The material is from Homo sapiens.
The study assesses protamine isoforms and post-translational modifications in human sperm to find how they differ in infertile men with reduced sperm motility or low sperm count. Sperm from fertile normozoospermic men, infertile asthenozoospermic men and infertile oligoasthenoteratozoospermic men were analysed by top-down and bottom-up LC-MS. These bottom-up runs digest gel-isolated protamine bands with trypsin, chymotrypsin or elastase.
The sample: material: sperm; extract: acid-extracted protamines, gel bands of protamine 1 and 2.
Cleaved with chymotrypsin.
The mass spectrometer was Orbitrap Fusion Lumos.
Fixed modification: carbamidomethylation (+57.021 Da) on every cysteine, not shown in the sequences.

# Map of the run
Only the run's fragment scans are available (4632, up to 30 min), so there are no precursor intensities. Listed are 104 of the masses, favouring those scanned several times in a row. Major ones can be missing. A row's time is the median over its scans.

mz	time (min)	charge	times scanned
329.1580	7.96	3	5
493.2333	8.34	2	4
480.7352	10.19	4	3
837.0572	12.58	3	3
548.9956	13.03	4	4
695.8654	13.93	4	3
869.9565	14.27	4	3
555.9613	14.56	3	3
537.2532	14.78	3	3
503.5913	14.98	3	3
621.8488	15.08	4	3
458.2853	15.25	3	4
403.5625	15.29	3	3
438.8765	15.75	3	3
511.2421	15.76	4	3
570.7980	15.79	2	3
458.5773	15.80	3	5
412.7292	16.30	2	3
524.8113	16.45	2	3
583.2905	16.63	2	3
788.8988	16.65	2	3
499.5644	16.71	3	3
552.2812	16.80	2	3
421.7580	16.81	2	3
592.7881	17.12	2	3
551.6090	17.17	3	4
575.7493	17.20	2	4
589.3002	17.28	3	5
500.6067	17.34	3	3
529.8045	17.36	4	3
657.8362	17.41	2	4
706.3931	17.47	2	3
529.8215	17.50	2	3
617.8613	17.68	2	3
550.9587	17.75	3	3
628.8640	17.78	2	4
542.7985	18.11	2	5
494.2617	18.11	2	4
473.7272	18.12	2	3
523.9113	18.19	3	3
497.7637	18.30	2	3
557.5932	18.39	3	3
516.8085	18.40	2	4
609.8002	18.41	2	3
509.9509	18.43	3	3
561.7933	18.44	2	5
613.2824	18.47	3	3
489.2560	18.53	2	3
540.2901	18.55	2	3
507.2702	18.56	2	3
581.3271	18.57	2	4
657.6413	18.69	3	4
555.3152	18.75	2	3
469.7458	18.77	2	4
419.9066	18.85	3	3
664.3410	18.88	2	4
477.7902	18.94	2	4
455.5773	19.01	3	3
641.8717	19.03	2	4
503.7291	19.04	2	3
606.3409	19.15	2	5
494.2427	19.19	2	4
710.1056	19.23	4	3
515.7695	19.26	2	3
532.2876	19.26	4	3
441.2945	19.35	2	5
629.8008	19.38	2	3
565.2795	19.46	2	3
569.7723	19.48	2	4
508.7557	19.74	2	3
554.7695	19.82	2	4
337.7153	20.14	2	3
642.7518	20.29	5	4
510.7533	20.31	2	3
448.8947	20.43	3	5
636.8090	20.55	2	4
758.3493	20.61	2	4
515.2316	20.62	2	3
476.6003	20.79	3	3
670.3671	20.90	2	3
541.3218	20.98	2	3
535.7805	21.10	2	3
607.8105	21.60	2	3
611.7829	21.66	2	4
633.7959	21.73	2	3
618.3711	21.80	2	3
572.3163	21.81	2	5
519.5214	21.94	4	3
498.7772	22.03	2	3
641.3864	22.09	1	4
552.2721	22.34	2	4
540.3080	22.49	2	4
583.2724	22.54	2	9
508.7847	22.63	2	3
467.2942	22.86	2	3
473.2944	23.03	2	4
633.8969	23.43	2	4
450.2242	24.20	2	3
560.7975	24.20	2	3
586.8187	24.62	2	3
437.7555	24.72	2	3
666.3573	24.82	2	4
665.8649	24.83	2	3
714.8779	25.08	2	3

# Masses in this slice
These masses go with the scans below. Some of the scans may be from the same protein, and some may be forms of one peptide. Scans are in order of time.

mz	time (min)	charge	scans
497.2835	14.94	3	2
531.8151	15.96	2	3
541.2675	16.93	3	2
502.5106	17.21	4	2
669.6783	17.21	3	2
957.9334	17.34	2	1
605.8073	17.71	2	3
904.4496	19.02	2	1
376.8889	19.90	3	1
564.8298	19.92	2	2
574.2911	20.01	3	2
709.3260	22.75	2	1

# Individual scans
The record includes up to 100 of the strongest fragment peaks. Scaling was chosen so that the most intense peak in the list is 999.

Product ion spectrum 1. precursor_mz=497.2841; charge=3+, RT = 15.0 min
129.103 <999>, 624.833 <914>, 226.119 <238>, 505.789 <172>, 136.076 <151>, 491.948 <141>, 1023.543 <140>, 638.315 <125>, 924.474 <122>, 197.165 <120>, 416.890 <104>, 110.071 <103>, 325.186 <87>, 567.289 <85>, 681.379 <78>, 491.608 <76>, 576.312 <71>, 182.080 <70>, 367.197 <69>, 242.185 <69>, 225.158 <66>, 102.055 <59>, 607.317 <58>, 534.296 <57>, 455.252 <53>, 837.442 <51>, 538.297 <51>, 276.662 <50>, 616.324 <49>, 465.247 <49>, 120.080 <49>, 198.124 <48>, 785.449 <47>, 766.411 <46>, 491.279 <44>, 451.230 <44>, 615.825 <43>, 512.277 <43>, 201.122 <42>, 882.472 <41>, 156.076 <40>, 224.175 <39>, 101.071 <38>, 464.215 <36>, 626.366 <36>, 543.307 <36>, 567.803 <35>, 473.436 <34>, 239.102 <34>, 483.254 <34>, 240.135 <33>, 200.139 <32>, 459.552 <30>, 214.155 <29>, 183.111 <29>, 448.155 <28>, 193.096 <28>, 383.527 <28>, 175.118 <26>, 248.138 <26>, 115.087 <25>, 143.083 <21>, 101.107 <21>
Assigned peaks: 624.833 y12++; 226.119 internal PQ; 136.076 Imm-Y; 1023.543 y10+; 638.315 y6+; 924.474 y9+; 416.890 y12+++; 325.186 internal PQV; 681.379 y13++; 491.608 prec-NH3+++; 576.312 y11++; 182.080 y1+; 367.197 y3+; 242.185 b2+; 225.158 b2-NH3+; 102.055 Imm-E; 837.442 y8+; 616.324 y12-NH3++; 198.124 internal PQ-CO; 766.411 y7+; 491.279 prec-H2O+++; 615.825 y12-H2O++; 512.277 y10++; 224.175 b2-H2O+; 101.071 Imm-Q; 626.366 b12++; 567.803 y11-NH3++; 239.102 y2+; 483.254 internal PQVSA; 200.139 internal AK; 115.087 internal AA-CO; 143.083 internal AA; 101.107 a1+
Match: KLPQVSAKAAEKGY
ID confidence: very high
Source protein: A-kinase anchor protein 4 (AKAP4, Q5JQC9)

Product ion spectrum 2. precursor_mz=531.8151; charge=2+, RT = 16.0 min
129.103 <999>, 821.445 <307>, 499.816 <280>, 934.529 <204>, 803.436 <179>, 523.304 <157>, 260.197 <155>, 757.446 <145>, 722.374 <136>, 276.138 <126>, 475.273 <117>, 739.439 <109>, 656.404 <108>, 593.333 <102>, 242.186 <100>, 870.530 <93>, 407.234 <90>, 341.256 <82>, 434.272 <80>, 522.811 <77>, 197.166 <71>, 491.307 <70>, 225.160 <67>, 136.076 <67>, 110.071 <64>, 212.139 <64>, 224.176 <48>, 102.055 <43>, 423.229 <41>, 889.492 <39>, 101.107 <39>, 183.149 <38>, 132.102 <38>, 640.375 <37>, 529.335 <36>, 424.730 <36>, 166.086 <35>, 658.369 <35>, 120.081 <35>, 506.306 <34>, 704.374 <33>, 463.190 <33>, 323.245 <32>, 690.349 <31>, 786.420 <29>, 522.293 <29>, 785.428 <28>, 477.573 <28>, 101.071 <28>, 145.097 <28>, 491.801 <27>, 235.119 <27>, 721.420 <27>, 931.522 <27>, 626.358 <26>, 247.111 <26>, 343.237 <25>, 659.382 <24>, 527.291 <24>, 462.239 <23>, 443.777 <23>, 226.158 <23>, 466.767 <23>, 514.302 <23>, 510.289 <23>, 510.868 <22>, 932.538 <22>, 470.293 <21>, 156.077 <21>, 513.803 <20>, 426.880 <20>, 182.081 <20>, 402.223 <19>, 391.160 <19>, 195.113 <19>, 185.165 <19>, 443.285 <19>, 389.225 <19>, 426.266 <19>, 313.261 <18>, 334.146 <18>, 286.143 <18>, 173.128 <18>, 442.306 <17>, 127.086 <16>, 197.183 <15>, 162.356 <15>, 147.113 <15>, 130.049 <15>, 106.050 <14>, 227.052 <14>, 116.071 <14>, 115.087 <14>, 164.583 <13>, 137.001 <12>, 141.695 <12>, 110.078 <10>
Assigned peaks: 821.445 y7+; 499.816 prec-CH4SO++; 934.529 y8+; 803.436 b7+; 523.304 prec-NH3++; 260.197 y2+; 757.446 y7-CH4SO+; 722.374 y6+; 739.439 b7-CH4SO+; 656.404 b6+; 593.333 y5+; 242.186 b2+; 870.530 y8-CH4SO+; 407.234 y3+; 341.256 b3+; 522.811 prec-H2O++; 225.160 b2-NH3+; 224.176 b2-H2O+; 102.055 Imm-E; 101.107 a1+; 132.102 y1+; 529.335 y5-CH4SO+; 506.306 y4+; 704.374 y6-H2O+; 323.245 b3-H2O+; 786.420 b7-NH3+; 785.428 b7-H2O+; 931.522 b8+; 343.237 y3-CH4SO+; 462.239 internal SVM(+15.99)K; 470.293 b4+; 402.223 b7++; 389.225 y3-H2O+; 313.261 a3+; 334.146 internal SVM(+15.99); 442.306 a4+
Match: KLVESVM(+15.99)KL
ID confidence: very high
Source protein: A-kinase anchor protein 4 (AKAP4, Q5JQC9)

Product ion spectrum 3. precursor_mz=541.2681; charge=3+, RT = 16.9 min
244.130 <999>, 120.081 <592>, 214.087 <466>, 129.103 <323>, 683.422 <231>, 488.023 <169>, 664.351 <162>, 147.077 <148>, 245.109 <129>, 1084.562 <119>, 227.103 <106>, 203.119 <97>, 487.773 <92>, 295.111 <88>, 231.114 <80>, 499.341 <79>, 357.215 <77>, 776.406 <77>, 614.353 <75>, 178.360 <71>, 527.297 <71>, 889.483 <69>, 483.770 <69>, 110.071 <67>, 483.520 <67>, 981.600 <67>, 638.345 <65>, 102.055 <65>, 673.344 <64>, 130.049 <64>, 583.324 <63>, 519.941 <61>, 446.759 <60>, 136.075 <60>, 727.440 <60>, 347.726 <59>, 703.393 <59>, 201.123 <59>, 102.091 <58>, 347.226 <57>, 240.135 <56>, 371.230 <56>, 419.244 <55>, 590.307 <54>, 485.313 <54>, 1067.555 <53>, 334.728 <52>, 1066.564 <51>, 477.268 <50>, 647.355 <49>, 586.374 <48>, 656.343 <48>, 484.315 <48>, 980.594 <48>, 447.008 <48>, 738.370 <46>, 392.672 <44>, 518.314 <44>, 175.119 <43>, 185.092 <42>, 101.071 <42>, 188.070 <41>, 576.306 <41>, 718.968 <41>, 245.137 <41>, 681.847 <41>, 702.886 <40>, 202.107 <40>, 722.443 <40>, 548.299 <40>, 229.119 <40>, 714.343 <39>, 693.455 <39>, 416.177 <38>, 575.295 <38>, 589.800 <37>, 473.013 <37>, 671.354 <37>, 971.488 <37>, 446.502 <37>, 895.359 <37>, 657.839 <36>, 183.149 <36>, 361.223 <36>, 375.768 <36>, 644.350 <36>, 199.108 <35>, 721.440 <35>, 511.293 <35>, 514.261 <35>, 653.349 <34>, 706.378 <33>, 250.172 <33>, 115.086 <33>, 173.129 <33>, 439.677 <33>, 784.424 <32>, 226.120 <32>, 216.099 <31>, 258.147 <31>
Assigned peaks: 244.130 y2+; 120.081 Imm-F; 664.351 y12++; 147.077 y1+; 227.103 y2-NH3+; 295.111 b2+; 231.114 b2-CH4SO+; 357.215 y3+; 614.353 y5+; 102.055 Imm-E; 130.049 y1-NH3+; 519.941 prec-CH4SO+++; 727.440 y6+; 371.230 internal LEK; 419.244 y7-H2O++; 485.313 y4+; 484.315 internal LEKL; 738.370 b13++; 101.071 Imm-Q; 416.177 internal GDKD; 895.359 b8+; 439.677 b8-NH3++; 226.120 y2-H2O+
Match: FM(+15.99)GDKDGQLEKLPQ
ID confidence: very high
Source protein: A-kinase anchor protein 4 (AKAP4, Q5JQC9)

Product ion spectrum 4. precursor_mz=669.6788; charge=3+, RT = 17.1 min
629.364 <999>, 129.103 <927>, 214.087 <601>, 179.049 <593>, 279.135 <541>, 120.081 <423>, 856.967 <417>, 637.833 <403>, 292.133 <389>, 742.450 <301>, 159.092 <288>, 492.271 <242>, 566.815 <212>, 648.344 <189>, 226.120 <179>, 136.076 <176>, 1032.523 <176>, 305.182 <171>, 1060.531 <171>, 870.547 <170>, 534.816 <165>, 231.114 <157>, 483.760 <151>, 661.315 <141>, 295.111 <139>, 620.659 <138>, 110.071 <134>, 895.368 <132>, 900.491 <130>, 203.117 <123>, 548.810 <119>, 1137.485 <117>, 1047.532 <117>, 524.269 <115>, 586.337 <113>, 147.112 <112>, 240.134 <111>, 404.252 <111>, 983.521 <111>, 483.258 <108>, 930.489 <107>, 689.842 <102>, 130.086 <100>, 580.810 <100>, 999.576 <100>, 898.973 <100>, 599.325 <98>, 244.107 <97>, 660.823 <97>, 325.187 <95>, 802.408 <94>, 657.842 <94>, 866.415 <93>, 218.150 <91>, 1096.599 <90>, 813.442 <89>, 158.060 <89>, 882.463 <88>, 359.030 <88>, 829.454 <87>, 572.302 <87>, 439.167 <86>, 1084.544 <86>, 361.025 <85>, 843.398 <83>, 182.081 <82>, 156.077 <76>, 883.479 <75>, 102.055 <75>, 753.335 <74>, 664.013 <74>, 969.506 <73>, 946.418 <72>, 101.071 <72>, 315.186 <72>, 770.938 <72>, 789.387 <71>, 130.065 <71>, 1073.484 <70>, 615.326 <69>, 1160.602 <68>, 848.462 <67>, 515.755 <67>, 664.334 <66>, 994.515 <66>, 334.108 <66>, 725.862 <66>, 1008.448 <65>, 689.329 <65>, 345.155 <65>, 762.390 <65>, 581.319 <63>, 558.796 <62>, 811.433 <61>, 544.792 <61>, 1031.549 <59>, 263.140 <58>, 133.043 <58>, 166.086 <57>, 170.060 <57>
Relative to scan 3, this peptide measures about 385.23 Da heavier. The peaks in common include scan 3's b2+ and b8+. Shifted by that mass, divided by the ion's charge: that scan's y2+ to 629.364 (y6+ here), y3+ to 742.450 (y7+ here), y4+ to 870.547 (y8+ here), y5+ to 999.576 (y9+ here), y12++ to 856.967 (y16++ here).
Assigned peaks: 629.364 y6+; 129.103 y1-H2O+; 120.081 Imm-F; 856.967 y16++; 742.450 y7+; 648.344 prec-CH4SO+++; 305.182 y3+; 870.547 y8+; 231.114 b2-CH4SO+; 295.111 b2+; 620.659 y17+++; 895.368 b8+; 1137.485 b10+; 147.112 y1+; 404.252 y4+; 483.258 internal PQVSA; 930.489 y17++; 689.842 b12++; 130.086 y1-NH3+; 999.576 y9+; 325.187 internal PQV; 802.408 b14++; 218.150 y2+; 843.398 b15-NH3++; 102.055 Imm-E; 664.013 prec-NH3+++; 101.071 Imm-Q; 315.186 y6++; 770.938 y14++; 848.462 y16-NH3++; 1008.448 b9+
Match: FM(+15.99)GDKDGQLEKLPQVSAK
ID confidence: very high
Source protein: A-kinase anchor protein 4 (AKAP4, Q5JQC9)

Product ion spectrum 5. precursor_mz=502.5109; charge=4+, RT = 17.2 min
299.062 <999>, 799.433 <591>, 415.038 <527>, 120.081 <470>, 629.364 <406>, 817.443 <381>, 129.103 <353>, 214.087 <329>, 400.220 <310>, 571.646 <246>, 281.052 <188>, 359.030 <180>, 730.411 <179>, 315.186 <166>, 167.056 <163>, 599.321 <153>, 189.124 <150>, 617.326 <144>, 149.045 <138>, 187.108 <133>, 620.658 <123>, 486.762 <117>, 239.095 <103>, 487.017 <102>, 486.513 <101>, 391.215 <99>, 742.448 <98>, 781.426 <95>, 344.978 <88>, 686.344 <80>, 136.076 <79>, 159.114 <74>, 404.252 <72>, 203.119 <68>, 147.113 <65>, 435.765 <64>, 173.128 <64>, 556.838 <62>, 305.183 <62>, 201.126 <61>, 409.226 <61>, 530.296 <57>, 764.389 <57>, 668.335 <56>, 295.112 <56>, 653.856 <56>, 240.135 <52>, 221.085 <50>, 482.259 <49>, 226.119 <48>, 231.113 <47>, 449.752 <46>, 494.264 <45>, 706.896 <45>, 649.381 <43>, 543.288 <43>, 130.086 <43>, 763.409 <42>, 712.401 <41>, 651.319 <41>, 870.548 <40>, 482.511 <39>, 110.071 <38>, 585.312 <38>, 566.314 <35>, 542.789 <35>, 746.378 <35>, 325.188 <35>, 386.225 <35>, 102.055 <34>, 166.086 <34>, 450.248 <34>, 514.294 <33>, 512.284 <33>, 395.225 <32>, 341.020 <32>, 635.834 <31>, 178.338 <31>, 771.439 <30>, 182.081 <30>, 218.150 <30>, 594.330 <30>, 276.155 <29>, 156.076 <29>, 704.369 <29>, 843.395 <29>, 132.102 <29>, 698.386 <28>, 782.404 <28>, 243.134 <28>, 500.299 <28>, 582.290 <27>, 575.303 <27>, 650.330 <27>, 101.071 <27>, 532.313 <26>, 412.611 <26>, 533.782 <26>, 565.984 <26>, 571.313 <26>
Same neutral mass as scan 4, at another charge and at about the same time. Recurring here: that scan's y2+, y3+, y4+, y6+, y6++, y7+, y8+ and y17+++.
Assigned peaks: 120.081 Imm-F; 629.364 y6+; 129.103 y1-H2O+; 571.646 y16+++; 315.186 y6++; 620.658 y17+++; 486.762 prec-CH4SO++++ 13C; 487.017 prec-CH4SO++++ 13C2; 486.513 prec-CH4SO++++; 742.448 y7+; 404.252 y4+; 147.113 y1+; 556.838 y10++; 305.183 y3+; 201.126 y2-NH3+; 295.112 b2+; 231.113 b2-CH4SO+; 706.896 y13++; 649.381 y12++; 130.086 y1-NH3+; 870.548 y8+; 325.188 internal PQV; 102.055 Imm-E; 514.294 y14+++; 218.150 y2+; 698.386 y13-NH3++; 500.299 y9++; 101.071 Imm-Q; 532.313 y5+
Match: FM(+15.99)GDKDGQLEKLPQVSAK
ID confidence: very high
Source protein: A-kinase anchor protein 4 (AKAP4, Q5JQC9)

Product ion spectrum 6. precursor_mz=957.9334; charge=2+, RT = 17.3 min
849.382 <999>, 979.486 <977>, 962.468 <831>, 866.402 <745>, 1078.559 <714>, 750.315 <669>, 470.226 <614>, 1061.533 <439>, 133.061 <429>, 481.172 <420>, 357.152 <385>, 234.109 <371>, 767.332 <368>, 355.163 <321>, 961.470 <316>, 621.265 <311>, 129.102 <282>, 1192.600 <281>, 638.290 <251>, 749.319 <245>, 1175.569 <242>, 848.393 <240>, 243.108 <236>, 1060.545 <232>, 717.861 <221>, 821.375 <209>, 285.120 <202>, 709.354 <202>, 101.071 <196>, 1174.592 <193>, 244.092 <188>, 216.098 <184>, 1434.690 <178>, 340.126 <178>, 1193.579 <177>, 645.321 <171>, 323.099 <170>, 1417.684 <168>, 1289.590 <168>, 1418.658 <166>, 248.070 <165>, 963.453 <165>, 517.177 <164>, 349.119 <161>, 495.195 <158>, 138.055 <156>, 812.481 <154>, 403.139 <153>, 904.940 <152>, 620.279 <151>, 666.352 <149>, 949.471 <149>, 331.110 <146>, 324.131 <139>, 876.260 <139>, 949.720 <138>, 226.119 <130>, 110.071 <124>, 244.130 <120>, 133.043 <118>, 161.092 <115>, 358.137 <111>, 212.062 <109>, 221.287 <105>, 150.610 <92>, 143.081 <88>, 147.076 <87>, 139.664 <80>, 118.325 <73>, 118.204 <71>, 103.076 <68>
Assigned peaks: 849.382 b8-NH3+; 979.486 b9+; 962.468 b9-NH3+; 866.402 b8+; 1078.559 b10+; 750.315 b7-NH3+; 1061.533 b10-NH3+; 133.061 y1+; 481.172 y4+; 357.152 internal NNQ; 234.109 y2+; 767.332 b7+; 961.470 b9-H2O+; 621.265 b6-NH3+; 1192.600 b11+; 638.290 b6+; 749.319 b7-H2O+; 1175.569 b11-NH3+; 848.393 b8-H2O+; 243.108 internal NQ; 1060.545 b10-H2O+; 717.861 b13++; 101.071 a1+; 1174.592 b11-H2O+; 244.092 b2+; 216.098 a2+; 1434.690 b13+; 1417.684 b13-NH3+; 248.070 internal CS; 349.119 internal CST; 403.139 internal NQC; 620.279 b6-H2O+; 331.110 internal CST-H2O; 324.131 internal GHE; 110.071 Imm-H; 133.043 Imm-C(cam)
Match: QDSLGHEVIVNNQCSTN
ID confidence: very high
Source protein: A-kinase anchor protein 4 (AKAP4, Q5JQC9)

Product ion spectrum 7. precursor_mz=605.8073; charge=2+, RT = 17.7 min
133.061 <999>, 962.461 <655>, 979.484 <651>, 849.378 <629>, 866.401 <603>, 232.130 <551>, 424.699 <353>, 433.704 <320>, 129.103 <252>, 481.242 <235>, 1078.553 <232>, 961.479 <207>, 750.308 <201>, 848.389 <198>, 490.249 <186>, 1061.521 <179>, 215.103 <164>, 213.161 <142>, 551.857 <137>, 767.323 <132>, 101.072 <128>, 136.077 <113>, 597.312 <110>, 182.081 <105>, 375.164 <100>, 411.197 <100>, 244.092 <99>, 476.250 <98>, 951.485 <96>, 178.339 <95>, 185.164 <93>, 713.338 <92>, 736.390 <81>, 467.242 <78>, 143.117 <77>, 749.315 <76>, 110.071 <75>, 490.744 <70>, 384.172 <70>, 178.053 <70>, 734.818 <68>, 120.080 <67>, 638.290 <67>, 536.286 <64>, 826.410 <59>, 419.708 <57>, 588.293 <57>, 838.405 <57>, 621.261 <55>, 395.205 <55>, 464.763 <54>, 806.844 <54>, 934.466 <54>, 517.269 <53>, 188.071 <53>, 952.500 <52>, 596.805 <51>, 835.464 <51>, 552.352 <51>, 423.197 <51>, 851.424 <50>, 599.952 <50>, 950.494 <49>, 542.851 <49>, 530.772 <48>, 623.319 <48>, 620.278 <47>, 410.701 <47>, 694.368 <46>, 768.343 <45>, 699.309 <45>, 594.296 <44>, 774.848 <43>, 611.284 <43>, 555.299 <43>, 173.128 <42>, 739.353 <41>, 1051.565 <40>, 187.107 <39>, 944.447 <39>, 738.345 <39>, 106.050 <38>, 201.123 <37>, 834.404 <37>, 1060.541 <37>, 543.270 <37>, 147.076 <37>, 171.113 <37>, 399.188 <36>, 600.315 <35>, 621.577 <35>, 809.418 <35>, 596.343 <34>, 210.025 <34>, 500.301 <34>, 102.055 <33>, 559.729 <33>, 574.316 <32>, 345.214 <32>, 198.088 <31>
Relative to scan 6, the neutral mass is about 704.25 Da lighter. Recurring here: scan 6's b2+, b6+, b8+, b9+, b10+ and y1+.
Assigned peaks: 133.061 y1+; 962.461 b9-NH3+; 979.484 b9+; 849.378 b8-NH3+; 866.401 b8+; 232.130 y2+; 424.699 b8-H2O++; 433.704 b8++; 481.242 b9-H2O++; 1078.553 b10+; 961.479 b9-H2O+; 750.308 b7-NH3+; 848.389 b8-H2O+; 490.249 b9++; 1061.521 b10-NH3+; 215.103 y2-NH3+; 213.161 internal VI; 101.072 a1+; 375.164 b7-H2O++; 244.092 b2+; 951.485 a9+; 185.164 internal VI-CO; 143.117 internal LG-CO; 749.315 b7-H2O+; 110.071 Imm-H; 384.172 b7++; 638.290 b6+; 838.405 a8+; 621.261 b6-NH3+; 395.205 internal SLGH; 596.805 prec-H2O++; 423.197 internal GHEV; 950.494 y9-NH3+; 530.772 b10-H2O++; 620.278 b6-H2O+; 173.128 internal SL-CO; 201.123 internal SL; 1060.541 b10-H2O+; 171.113 internal LG; 102.055 Imm-E; 345.214 y3+
Match: QDSLGHEVIVN
ID confidence: very high
Source protein: A-kinase anchor protein 4 (AKAP4, Q5JQC9)

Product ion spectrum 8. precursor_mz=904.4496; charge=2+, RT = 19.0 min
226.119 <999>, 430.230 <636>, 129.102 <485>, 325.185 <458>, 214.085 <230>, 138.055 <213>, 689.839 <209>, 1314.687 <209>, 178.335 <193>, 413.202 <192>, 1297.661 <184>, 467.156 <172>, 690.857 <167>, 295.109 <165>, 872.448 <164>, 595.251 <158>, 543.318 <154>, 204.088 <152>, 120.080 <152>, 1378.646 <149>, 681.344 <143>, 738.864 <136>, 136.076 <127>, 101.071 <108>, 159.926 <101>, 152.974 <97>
Compared with scan 3, the neutral mass is about 186.10 Da heavier. The peaks in common include that scan's b2+. Shifted by that mass: scan 3's y2+ to 430.230 (y4+ here), y3+ to 543.318 (y5+ here).
Assigned peaks: 430.230 y4+; 325.185 internal PQV; 689.839 b12++; 413.202 y4-NH3+; 467.156 b4+; 295.109 b2+; 872.448 prec-CH4SO++; 595.251 b5+; 543.318 y5+; 120.080 Imm-F; 1378.646 b12+; 101.071 Imm-Q
Match: FM(+15.99)GDKDGQLEKLPQVS
ID confidence: high
Source protein: A-kinase anchor protein 4 (AKAP4, Q5JQC9)

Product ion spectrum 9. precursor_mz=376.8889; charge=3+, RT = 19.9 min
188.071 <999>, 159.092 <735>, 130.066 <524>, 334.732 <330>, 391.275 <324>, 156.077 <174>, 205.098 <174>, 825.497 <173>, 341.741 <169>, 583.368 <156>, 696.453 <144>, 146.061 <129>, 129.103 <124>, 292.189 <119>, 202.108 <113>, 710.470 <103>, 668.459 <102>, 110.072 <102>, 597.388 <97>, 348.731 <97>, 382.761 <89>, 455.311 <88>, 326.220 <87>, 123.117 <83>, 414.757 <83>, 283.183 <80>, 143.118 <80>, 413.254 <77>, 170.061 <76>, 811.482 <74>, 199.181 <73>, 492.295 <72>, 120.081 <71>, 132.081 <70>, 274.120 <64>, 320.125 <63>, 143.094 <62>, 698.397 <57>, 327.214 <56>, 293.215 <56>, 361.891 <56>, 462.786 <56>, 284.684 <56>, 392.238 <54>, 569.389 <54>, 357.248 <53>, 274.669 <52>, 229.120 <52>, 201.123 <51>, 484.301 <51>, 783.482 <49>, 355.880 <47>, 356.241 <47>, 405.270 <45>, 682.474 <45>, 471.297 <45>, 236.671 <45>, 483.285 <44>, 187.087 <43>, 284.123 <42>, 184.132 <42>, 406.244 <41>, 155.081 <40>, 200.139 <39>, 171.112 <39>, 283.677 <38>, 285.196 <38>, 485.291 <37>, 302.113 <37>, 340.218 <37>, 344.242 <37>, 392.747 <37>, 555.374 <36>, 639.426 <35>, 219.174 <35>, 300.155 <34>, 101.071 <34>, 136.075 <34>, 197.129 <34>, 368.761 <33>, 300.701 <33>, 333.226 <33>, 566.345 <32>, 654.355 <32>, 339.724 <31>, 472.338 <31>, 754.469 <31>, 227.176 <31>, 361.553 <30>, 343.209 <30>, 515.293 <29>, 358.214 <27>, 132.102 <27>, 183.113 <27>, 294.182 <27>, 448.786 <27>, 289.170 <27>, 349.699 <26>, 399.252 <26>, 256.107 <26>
Assigned peaks: 159.092 Imm-W; 205.098 y1+; 583.368 b5+; 696.453 b6+; 292.189 b5++; 668.459 a6+; 348.731 b6++; 455.311 b4+; 283.183 b5-H2O++; 143.118 a2+; 320.125 y2+; 327.214 b3+; 462.786 b8++; 484.301 internal ARKQ; 356.241 internal ARK; 405.270 b7++; 187.087 y1-H2O+; 171.112 b2+; 283.677 b5-NH3++; 302.113 y2-H2O+; 340.218 b6-NH3++; 555.374 a5+; 101.071 Imm-Q; 566.345 b5-NH3+; 339.724 b6-H2O++; 515.293 y8++
Match: VARKQLLDW
ID confidence: very high
Source protein: A-kinase anchor protein 4 (AKAP4, Q5JQC9)

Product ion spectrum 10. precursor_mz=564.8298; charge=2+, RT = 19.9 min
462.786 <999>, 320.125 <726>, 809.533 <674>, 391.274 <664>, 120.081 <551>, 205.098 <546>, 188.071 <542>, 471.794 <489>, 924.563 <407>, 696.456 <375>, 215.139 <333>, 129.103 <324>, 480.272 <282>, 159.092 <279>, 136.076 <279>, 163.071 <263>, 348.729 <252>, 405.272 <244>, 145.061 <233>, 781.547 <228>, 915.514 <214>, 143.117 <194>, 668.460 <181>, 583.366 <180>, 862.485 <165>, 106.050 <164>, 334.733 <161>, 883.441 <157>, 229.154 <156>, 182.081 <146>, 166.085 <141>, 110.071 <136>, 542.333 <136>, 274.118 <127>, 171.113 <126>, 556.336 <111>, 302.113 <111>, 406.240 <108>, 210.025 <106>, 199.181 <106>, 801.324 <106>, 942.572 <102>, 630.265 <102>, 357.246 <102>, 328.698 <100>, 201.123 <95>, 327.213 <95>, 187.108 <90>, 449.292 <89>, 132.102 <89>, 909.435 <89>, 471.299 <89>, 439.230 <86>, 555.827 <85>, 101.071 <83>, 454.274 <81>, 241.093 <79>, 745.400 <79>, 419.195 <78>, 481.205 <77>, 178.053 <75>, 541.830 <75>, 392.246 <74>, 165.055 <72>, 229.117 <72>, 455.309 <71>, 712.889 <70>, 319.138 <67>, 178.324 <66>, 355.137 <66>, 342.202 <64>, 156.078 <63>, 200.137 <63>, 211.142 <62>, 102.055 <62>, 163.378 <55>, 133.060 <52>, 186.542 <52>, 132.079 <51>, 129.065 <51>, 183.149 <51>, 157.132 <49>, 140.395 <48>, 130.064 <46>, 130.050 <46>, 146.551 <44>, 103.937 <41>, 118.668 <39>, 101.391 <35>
The same neutral mass as scan 9, at another charge and at about the same time. Recurring here: that scan's b4+, b5+, b6+, b6++, b7++, b8++, y1+ and y2+.
Assigned peaks: 462.786 b8++; 320.125 y2+; 809.533 b7+; 205.098 y1+; 924.563 b8+; 696.456 b6+; 159.092 Imm-W; 348.729 b6++; 405.272 b7++; 143.117 a2+; 668.460 a6+; 583.366 b5+; 171.113 b2+; 302.113 y2-H2O+; 327.213 b3+; 555.827 prec-H2O++; 101.071 Imm-Q; 454.274 b8-NH3++; 455.309 b4+; 342.202 internal LLD
Match: VARKQLLDW
ID confidence: very high
Source protein: A-kinase anchor protein 4 (AKAP4, Q5JQC9)

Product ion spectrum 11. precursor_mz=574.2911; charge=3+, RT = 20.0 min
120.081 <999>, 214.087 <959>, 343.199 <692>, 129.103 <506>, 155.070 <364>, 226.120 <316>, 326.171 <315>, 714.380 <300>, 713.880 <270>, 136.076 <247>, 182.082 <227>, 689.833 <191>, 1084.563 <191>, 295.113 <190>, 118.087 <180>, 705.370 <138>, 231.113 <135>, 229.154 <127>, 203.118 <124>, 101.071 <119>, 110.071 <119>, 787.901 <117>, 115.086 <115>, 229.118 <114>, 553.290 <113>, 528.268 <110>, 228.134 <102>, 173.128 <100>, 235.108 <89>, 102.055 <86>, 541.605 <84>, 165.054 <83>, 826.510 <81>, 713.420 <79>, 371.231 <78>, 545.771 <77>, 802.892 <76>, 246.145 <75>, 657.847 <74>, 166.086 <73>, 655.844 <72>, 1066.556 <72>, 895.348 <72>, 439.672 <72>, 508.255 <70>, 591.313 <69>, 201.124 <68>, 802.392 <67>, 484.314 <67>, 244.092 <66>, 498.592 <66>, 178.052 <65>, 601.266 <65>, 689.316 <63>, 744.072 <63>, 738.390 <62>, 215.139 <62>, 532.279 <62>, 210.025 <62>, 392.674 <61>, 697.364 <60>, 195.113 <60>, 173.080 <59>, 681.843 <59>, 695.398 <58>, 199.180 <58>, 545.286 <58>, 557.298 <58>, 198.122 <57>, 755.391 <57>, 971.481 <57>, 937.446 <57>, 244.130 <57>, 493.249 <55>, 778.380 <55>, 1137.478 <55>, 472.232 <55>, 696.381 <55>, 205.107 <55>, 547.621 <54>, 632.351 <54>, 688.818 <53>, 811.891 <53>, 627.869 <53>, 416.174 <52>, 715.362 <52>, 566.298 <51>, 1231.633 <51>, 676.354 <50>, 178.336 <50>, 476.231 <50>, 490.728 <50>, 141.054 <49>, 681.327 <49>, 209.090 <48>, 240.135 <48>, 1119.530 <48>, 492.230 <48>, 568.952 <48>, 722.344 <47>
Relative to scan 8, this peptide measures about 87.03 Da lighter. Recurring here: scan 8's b2+ and b12++. Shifted by that mass: that scan's y4+ to 343.199 (y3+ here).
Assigned peaks: 120.081 Imm-F; 343.199 y3+; 326.171 y3-NH3+; 714.380 y13++ 13C; 713.880 y13++; 689.833 b12++; 295.113 b2+; 118.087 y1+; 705.370 y13-NH3++; 231.113 b2-CH4SO+; 101.071 Imm-Q; 229.118 y2-NH3+; 228.134 y2-H2O+; 102.055 Imm-E; 826.510 y7+; 713.420 y6+; 371.231 internal LEK; 802.892 b14++ 13C; 246.145 y2+; 895.348 b8+; 439.672 b8-NH3++; 802.392 b14++; 484.314 internal LEKL; 695.398 y6-H2O+; 778.380 y14-H2O++; 1137.478 b10+; 696.381 y6-NH3+; 676.354 y12-H2O++; 681.327 b12-NH3++
Match: FM(+15.99)GDKDGQLEKLPQV
ID confidence: very high
Source protein: A-kinase anchor protein 4 (AKAP4, Q5JQC9)

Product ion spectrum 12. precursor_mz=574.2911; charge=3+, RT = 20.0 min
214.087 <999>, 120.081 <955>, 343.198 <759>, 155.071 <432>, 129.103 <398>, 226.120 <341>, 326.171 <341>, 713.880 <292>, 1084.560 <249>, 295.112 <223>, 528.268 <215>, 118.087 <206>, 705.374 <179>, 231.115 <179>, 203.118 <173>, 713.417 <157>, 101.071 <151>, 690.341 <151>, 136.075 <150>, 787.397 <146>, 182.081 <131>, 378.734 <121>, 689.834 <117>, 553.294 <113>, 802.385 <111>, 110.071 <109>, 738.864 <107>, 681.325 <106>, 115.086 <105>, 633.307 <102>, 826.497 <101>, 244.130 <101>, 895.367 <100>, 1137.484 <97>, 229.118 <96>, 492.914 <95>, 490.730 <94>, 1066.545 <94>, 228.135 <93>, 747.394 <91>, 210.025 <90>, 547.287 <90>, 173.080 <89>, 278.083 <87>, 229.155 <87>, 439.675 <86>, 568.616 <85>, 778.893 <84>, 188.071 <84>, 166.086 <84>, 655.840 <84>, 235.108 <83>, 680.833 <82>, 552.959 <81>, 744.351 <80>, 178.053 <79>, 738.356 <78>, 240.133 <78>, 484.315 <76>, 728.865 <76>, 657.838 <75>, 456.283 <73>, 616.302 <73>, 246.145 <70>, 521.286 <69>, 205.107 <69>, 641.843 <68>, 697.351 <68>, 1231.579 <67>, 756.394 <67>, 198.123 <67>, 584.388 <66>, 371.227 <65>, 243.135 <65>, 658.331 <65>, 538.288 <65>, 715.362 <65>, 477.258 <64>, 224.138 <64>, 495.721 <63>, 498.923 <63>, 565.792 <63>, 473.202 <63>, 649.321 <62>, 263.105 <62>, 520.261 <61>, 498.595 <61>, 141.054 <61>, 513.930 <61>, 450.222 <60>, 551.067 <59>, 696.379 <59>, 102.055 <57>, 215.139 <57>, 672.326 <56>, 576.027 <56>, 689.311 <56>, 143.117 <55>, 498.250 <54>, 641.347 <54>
The same precursor as scan 11 and at about the same time. The peaks in common include scan 11's b12++, b14++, y1+, y2+, y3+, y6+, y7+ and y13++.
Assigned peaks: 120.081 Imm-F; 343.198 y3+; 326.171 y3-NH3+; 713.880 y13++; 295.112 b2+; 118.087 y1+; 705.374 y13-NH3++; 231.115 b2-CH4SO+; 713.417 y6+; 101.071 Imm-Q; 690.341 b12++ 13C; 787.397 y14++; 689.834 b12++; 553.294 prec-CH4SO+++ 13C; 802.385 b14++; 681.325 b12-NH3++; 633.307 b11++; 826.497 y7+; 895.367 b8+; 1137.484 b10+; 229.118 y2-NH3+; 228.135 y2-H2O+; 439.675 b8-NH3++; 568.616 prec-NH3+++; 778.893 y14-NH3++; 680.833 b12-H2O++; 552.959 prec-CH4SO+++; 738.356 b13++; 484.315 internal LEKL; 456.283 y4+; 246.145 y2+; 584.388 y5+; 371.227 internal LEK; 495.721 b9-H2O++; 696.379 y6-NH3+; 102.055 Imm-E
Match: FM(+15.99)GDKDGQLEKLPQV
ID confidence: very high
Source protein: A-kinase anchor protein 4 (AKAP4, Q5JQC9)

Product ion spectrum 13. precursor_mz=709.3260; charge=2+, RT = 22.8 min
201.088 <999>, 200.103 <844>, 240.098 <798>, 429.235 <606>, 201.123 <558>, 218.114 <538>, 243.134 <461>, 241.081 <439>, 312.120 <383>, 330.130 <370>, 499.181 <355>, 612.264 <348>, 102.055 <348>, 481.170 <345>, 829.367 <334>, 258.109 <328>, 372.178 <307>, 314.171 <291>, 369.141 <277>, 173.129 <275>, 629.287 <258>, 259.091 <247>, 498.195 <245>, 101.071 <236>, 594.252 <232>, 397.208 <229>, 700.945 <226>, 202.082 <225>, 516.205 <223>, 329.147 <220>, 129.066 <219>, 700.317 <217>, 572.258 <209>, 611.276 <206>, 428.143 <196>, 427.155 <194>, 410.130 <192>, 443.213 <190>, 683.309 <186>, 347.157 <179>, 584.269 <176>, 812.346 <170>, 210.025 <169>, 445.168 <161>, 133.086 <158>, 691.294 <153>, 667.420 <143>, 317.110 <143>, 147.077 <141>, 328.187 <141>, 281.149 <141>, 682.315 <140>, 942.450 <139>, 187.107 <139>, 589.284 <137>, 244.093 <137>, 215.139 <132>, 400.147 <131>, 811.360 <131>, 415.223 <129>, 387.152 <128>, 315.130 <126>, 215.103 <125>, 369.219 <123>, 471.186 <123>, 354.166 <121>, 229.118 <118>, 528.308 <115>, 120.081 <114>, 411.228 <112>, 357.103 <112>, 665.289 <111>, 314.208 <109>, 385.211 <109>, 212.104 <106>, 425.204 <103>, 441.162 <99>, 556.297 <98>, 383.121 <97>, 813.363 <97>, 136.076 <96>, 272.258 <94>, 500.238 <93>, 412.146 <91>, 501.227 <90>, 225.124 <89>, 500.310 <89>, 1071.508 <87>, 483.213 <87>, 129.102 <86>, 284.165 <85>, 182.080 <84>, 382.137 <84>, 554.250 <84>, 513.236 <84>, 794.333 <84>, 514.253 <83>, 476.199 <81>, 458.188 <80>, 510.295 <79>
Assigned peaks: 201.088 y2-NH3+; 200.103 y2-H2O+; 218.114 y2+; 330.130 y3-NH3+; 499.181 b6-NH3+; 612.264 b7-NH3+; 102.055 Imm-E; 829.367 b9+; 372.178 internal ELE; 314.171 internal LAE; 369.141 internal EEQ-H2O; 629.287 b7+; 498.195 b6-H2O+; 101.071 Imm-Q; 202.082 b2+; 516.205 b6+; 329.147 y3-H2O+; 700.317 b8+; 572.258 y5-NH3+; 611.276 b7-H2O+; 428.143 b5-NH3+; 427.155 b5-H2O+; 443.213 internal AELE; 347.157 y3+; 812.346 b9-NH3+; 445.168 b5+; 317.110 b3+; 682.315 b8-H2O+; 942.450 b10+; 589.284 y5+; 244.093 internal DGA; 811.360 b9-H2O+; 387.152 internal EEQ; 315.130 internal DGAA; 354.166 internal ELE-H2O; 357.103 b4-NH3+; 385.211 internal ALAE; 500.238 internal LEEQ; 1071.508 b11+; 476.199 y4+; 458.188 y4-H2O+
Match: SNDGAALAELEEQA
ID confidence: very high
Source protein: A-kinase anchor protein 4 (AKAP4, Q5JQC9)

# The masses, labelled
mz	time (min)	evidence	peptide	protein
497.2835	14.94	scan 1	KLPQVSAKAAEKGY	AKAP4
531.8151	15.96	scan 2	KLVESVM(+15.99)KL	AKAP4
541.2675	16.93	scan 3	FM(+15.99)GDKDGQLEKLPQ	AKAP4
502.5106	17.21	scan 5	FM(+15.99)GDKDGQLEKLPQVSAK	AKAP4
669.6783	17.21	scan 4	FM(+15.99)GDKDGQLEKLPQVSAK	AKAP4
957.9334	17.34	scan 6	QDSLGHEVIVNNQCSTN	AKAP4
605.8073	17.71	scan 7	QDSLGHEVIVN	AKAP4
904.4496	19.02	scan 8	FM(+15.99)GDKDGQLEKLPQVS	AKAP4
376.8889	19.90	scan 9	VARKQLLDW	AKAP4
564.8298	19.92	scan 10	VARKQLLDW	AKAP4
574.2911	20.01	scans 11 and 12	FM(+15.99)GDKDGQLEKLPQV	AKAP4
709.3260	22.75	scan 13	SNDGAALAELEEQA	AKAP4

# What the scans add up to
- Scans 1, 2, 3, 4, 5, 6, 7, 8, 9, 10, 11, 12 and 13: 10 peptides of A-kinase anchor protein 4 (AKAP4, Q5JQC9). These scans cover residues 699-707, 715-728, 752-768, 793-816 and 841-849 of its 854 residues.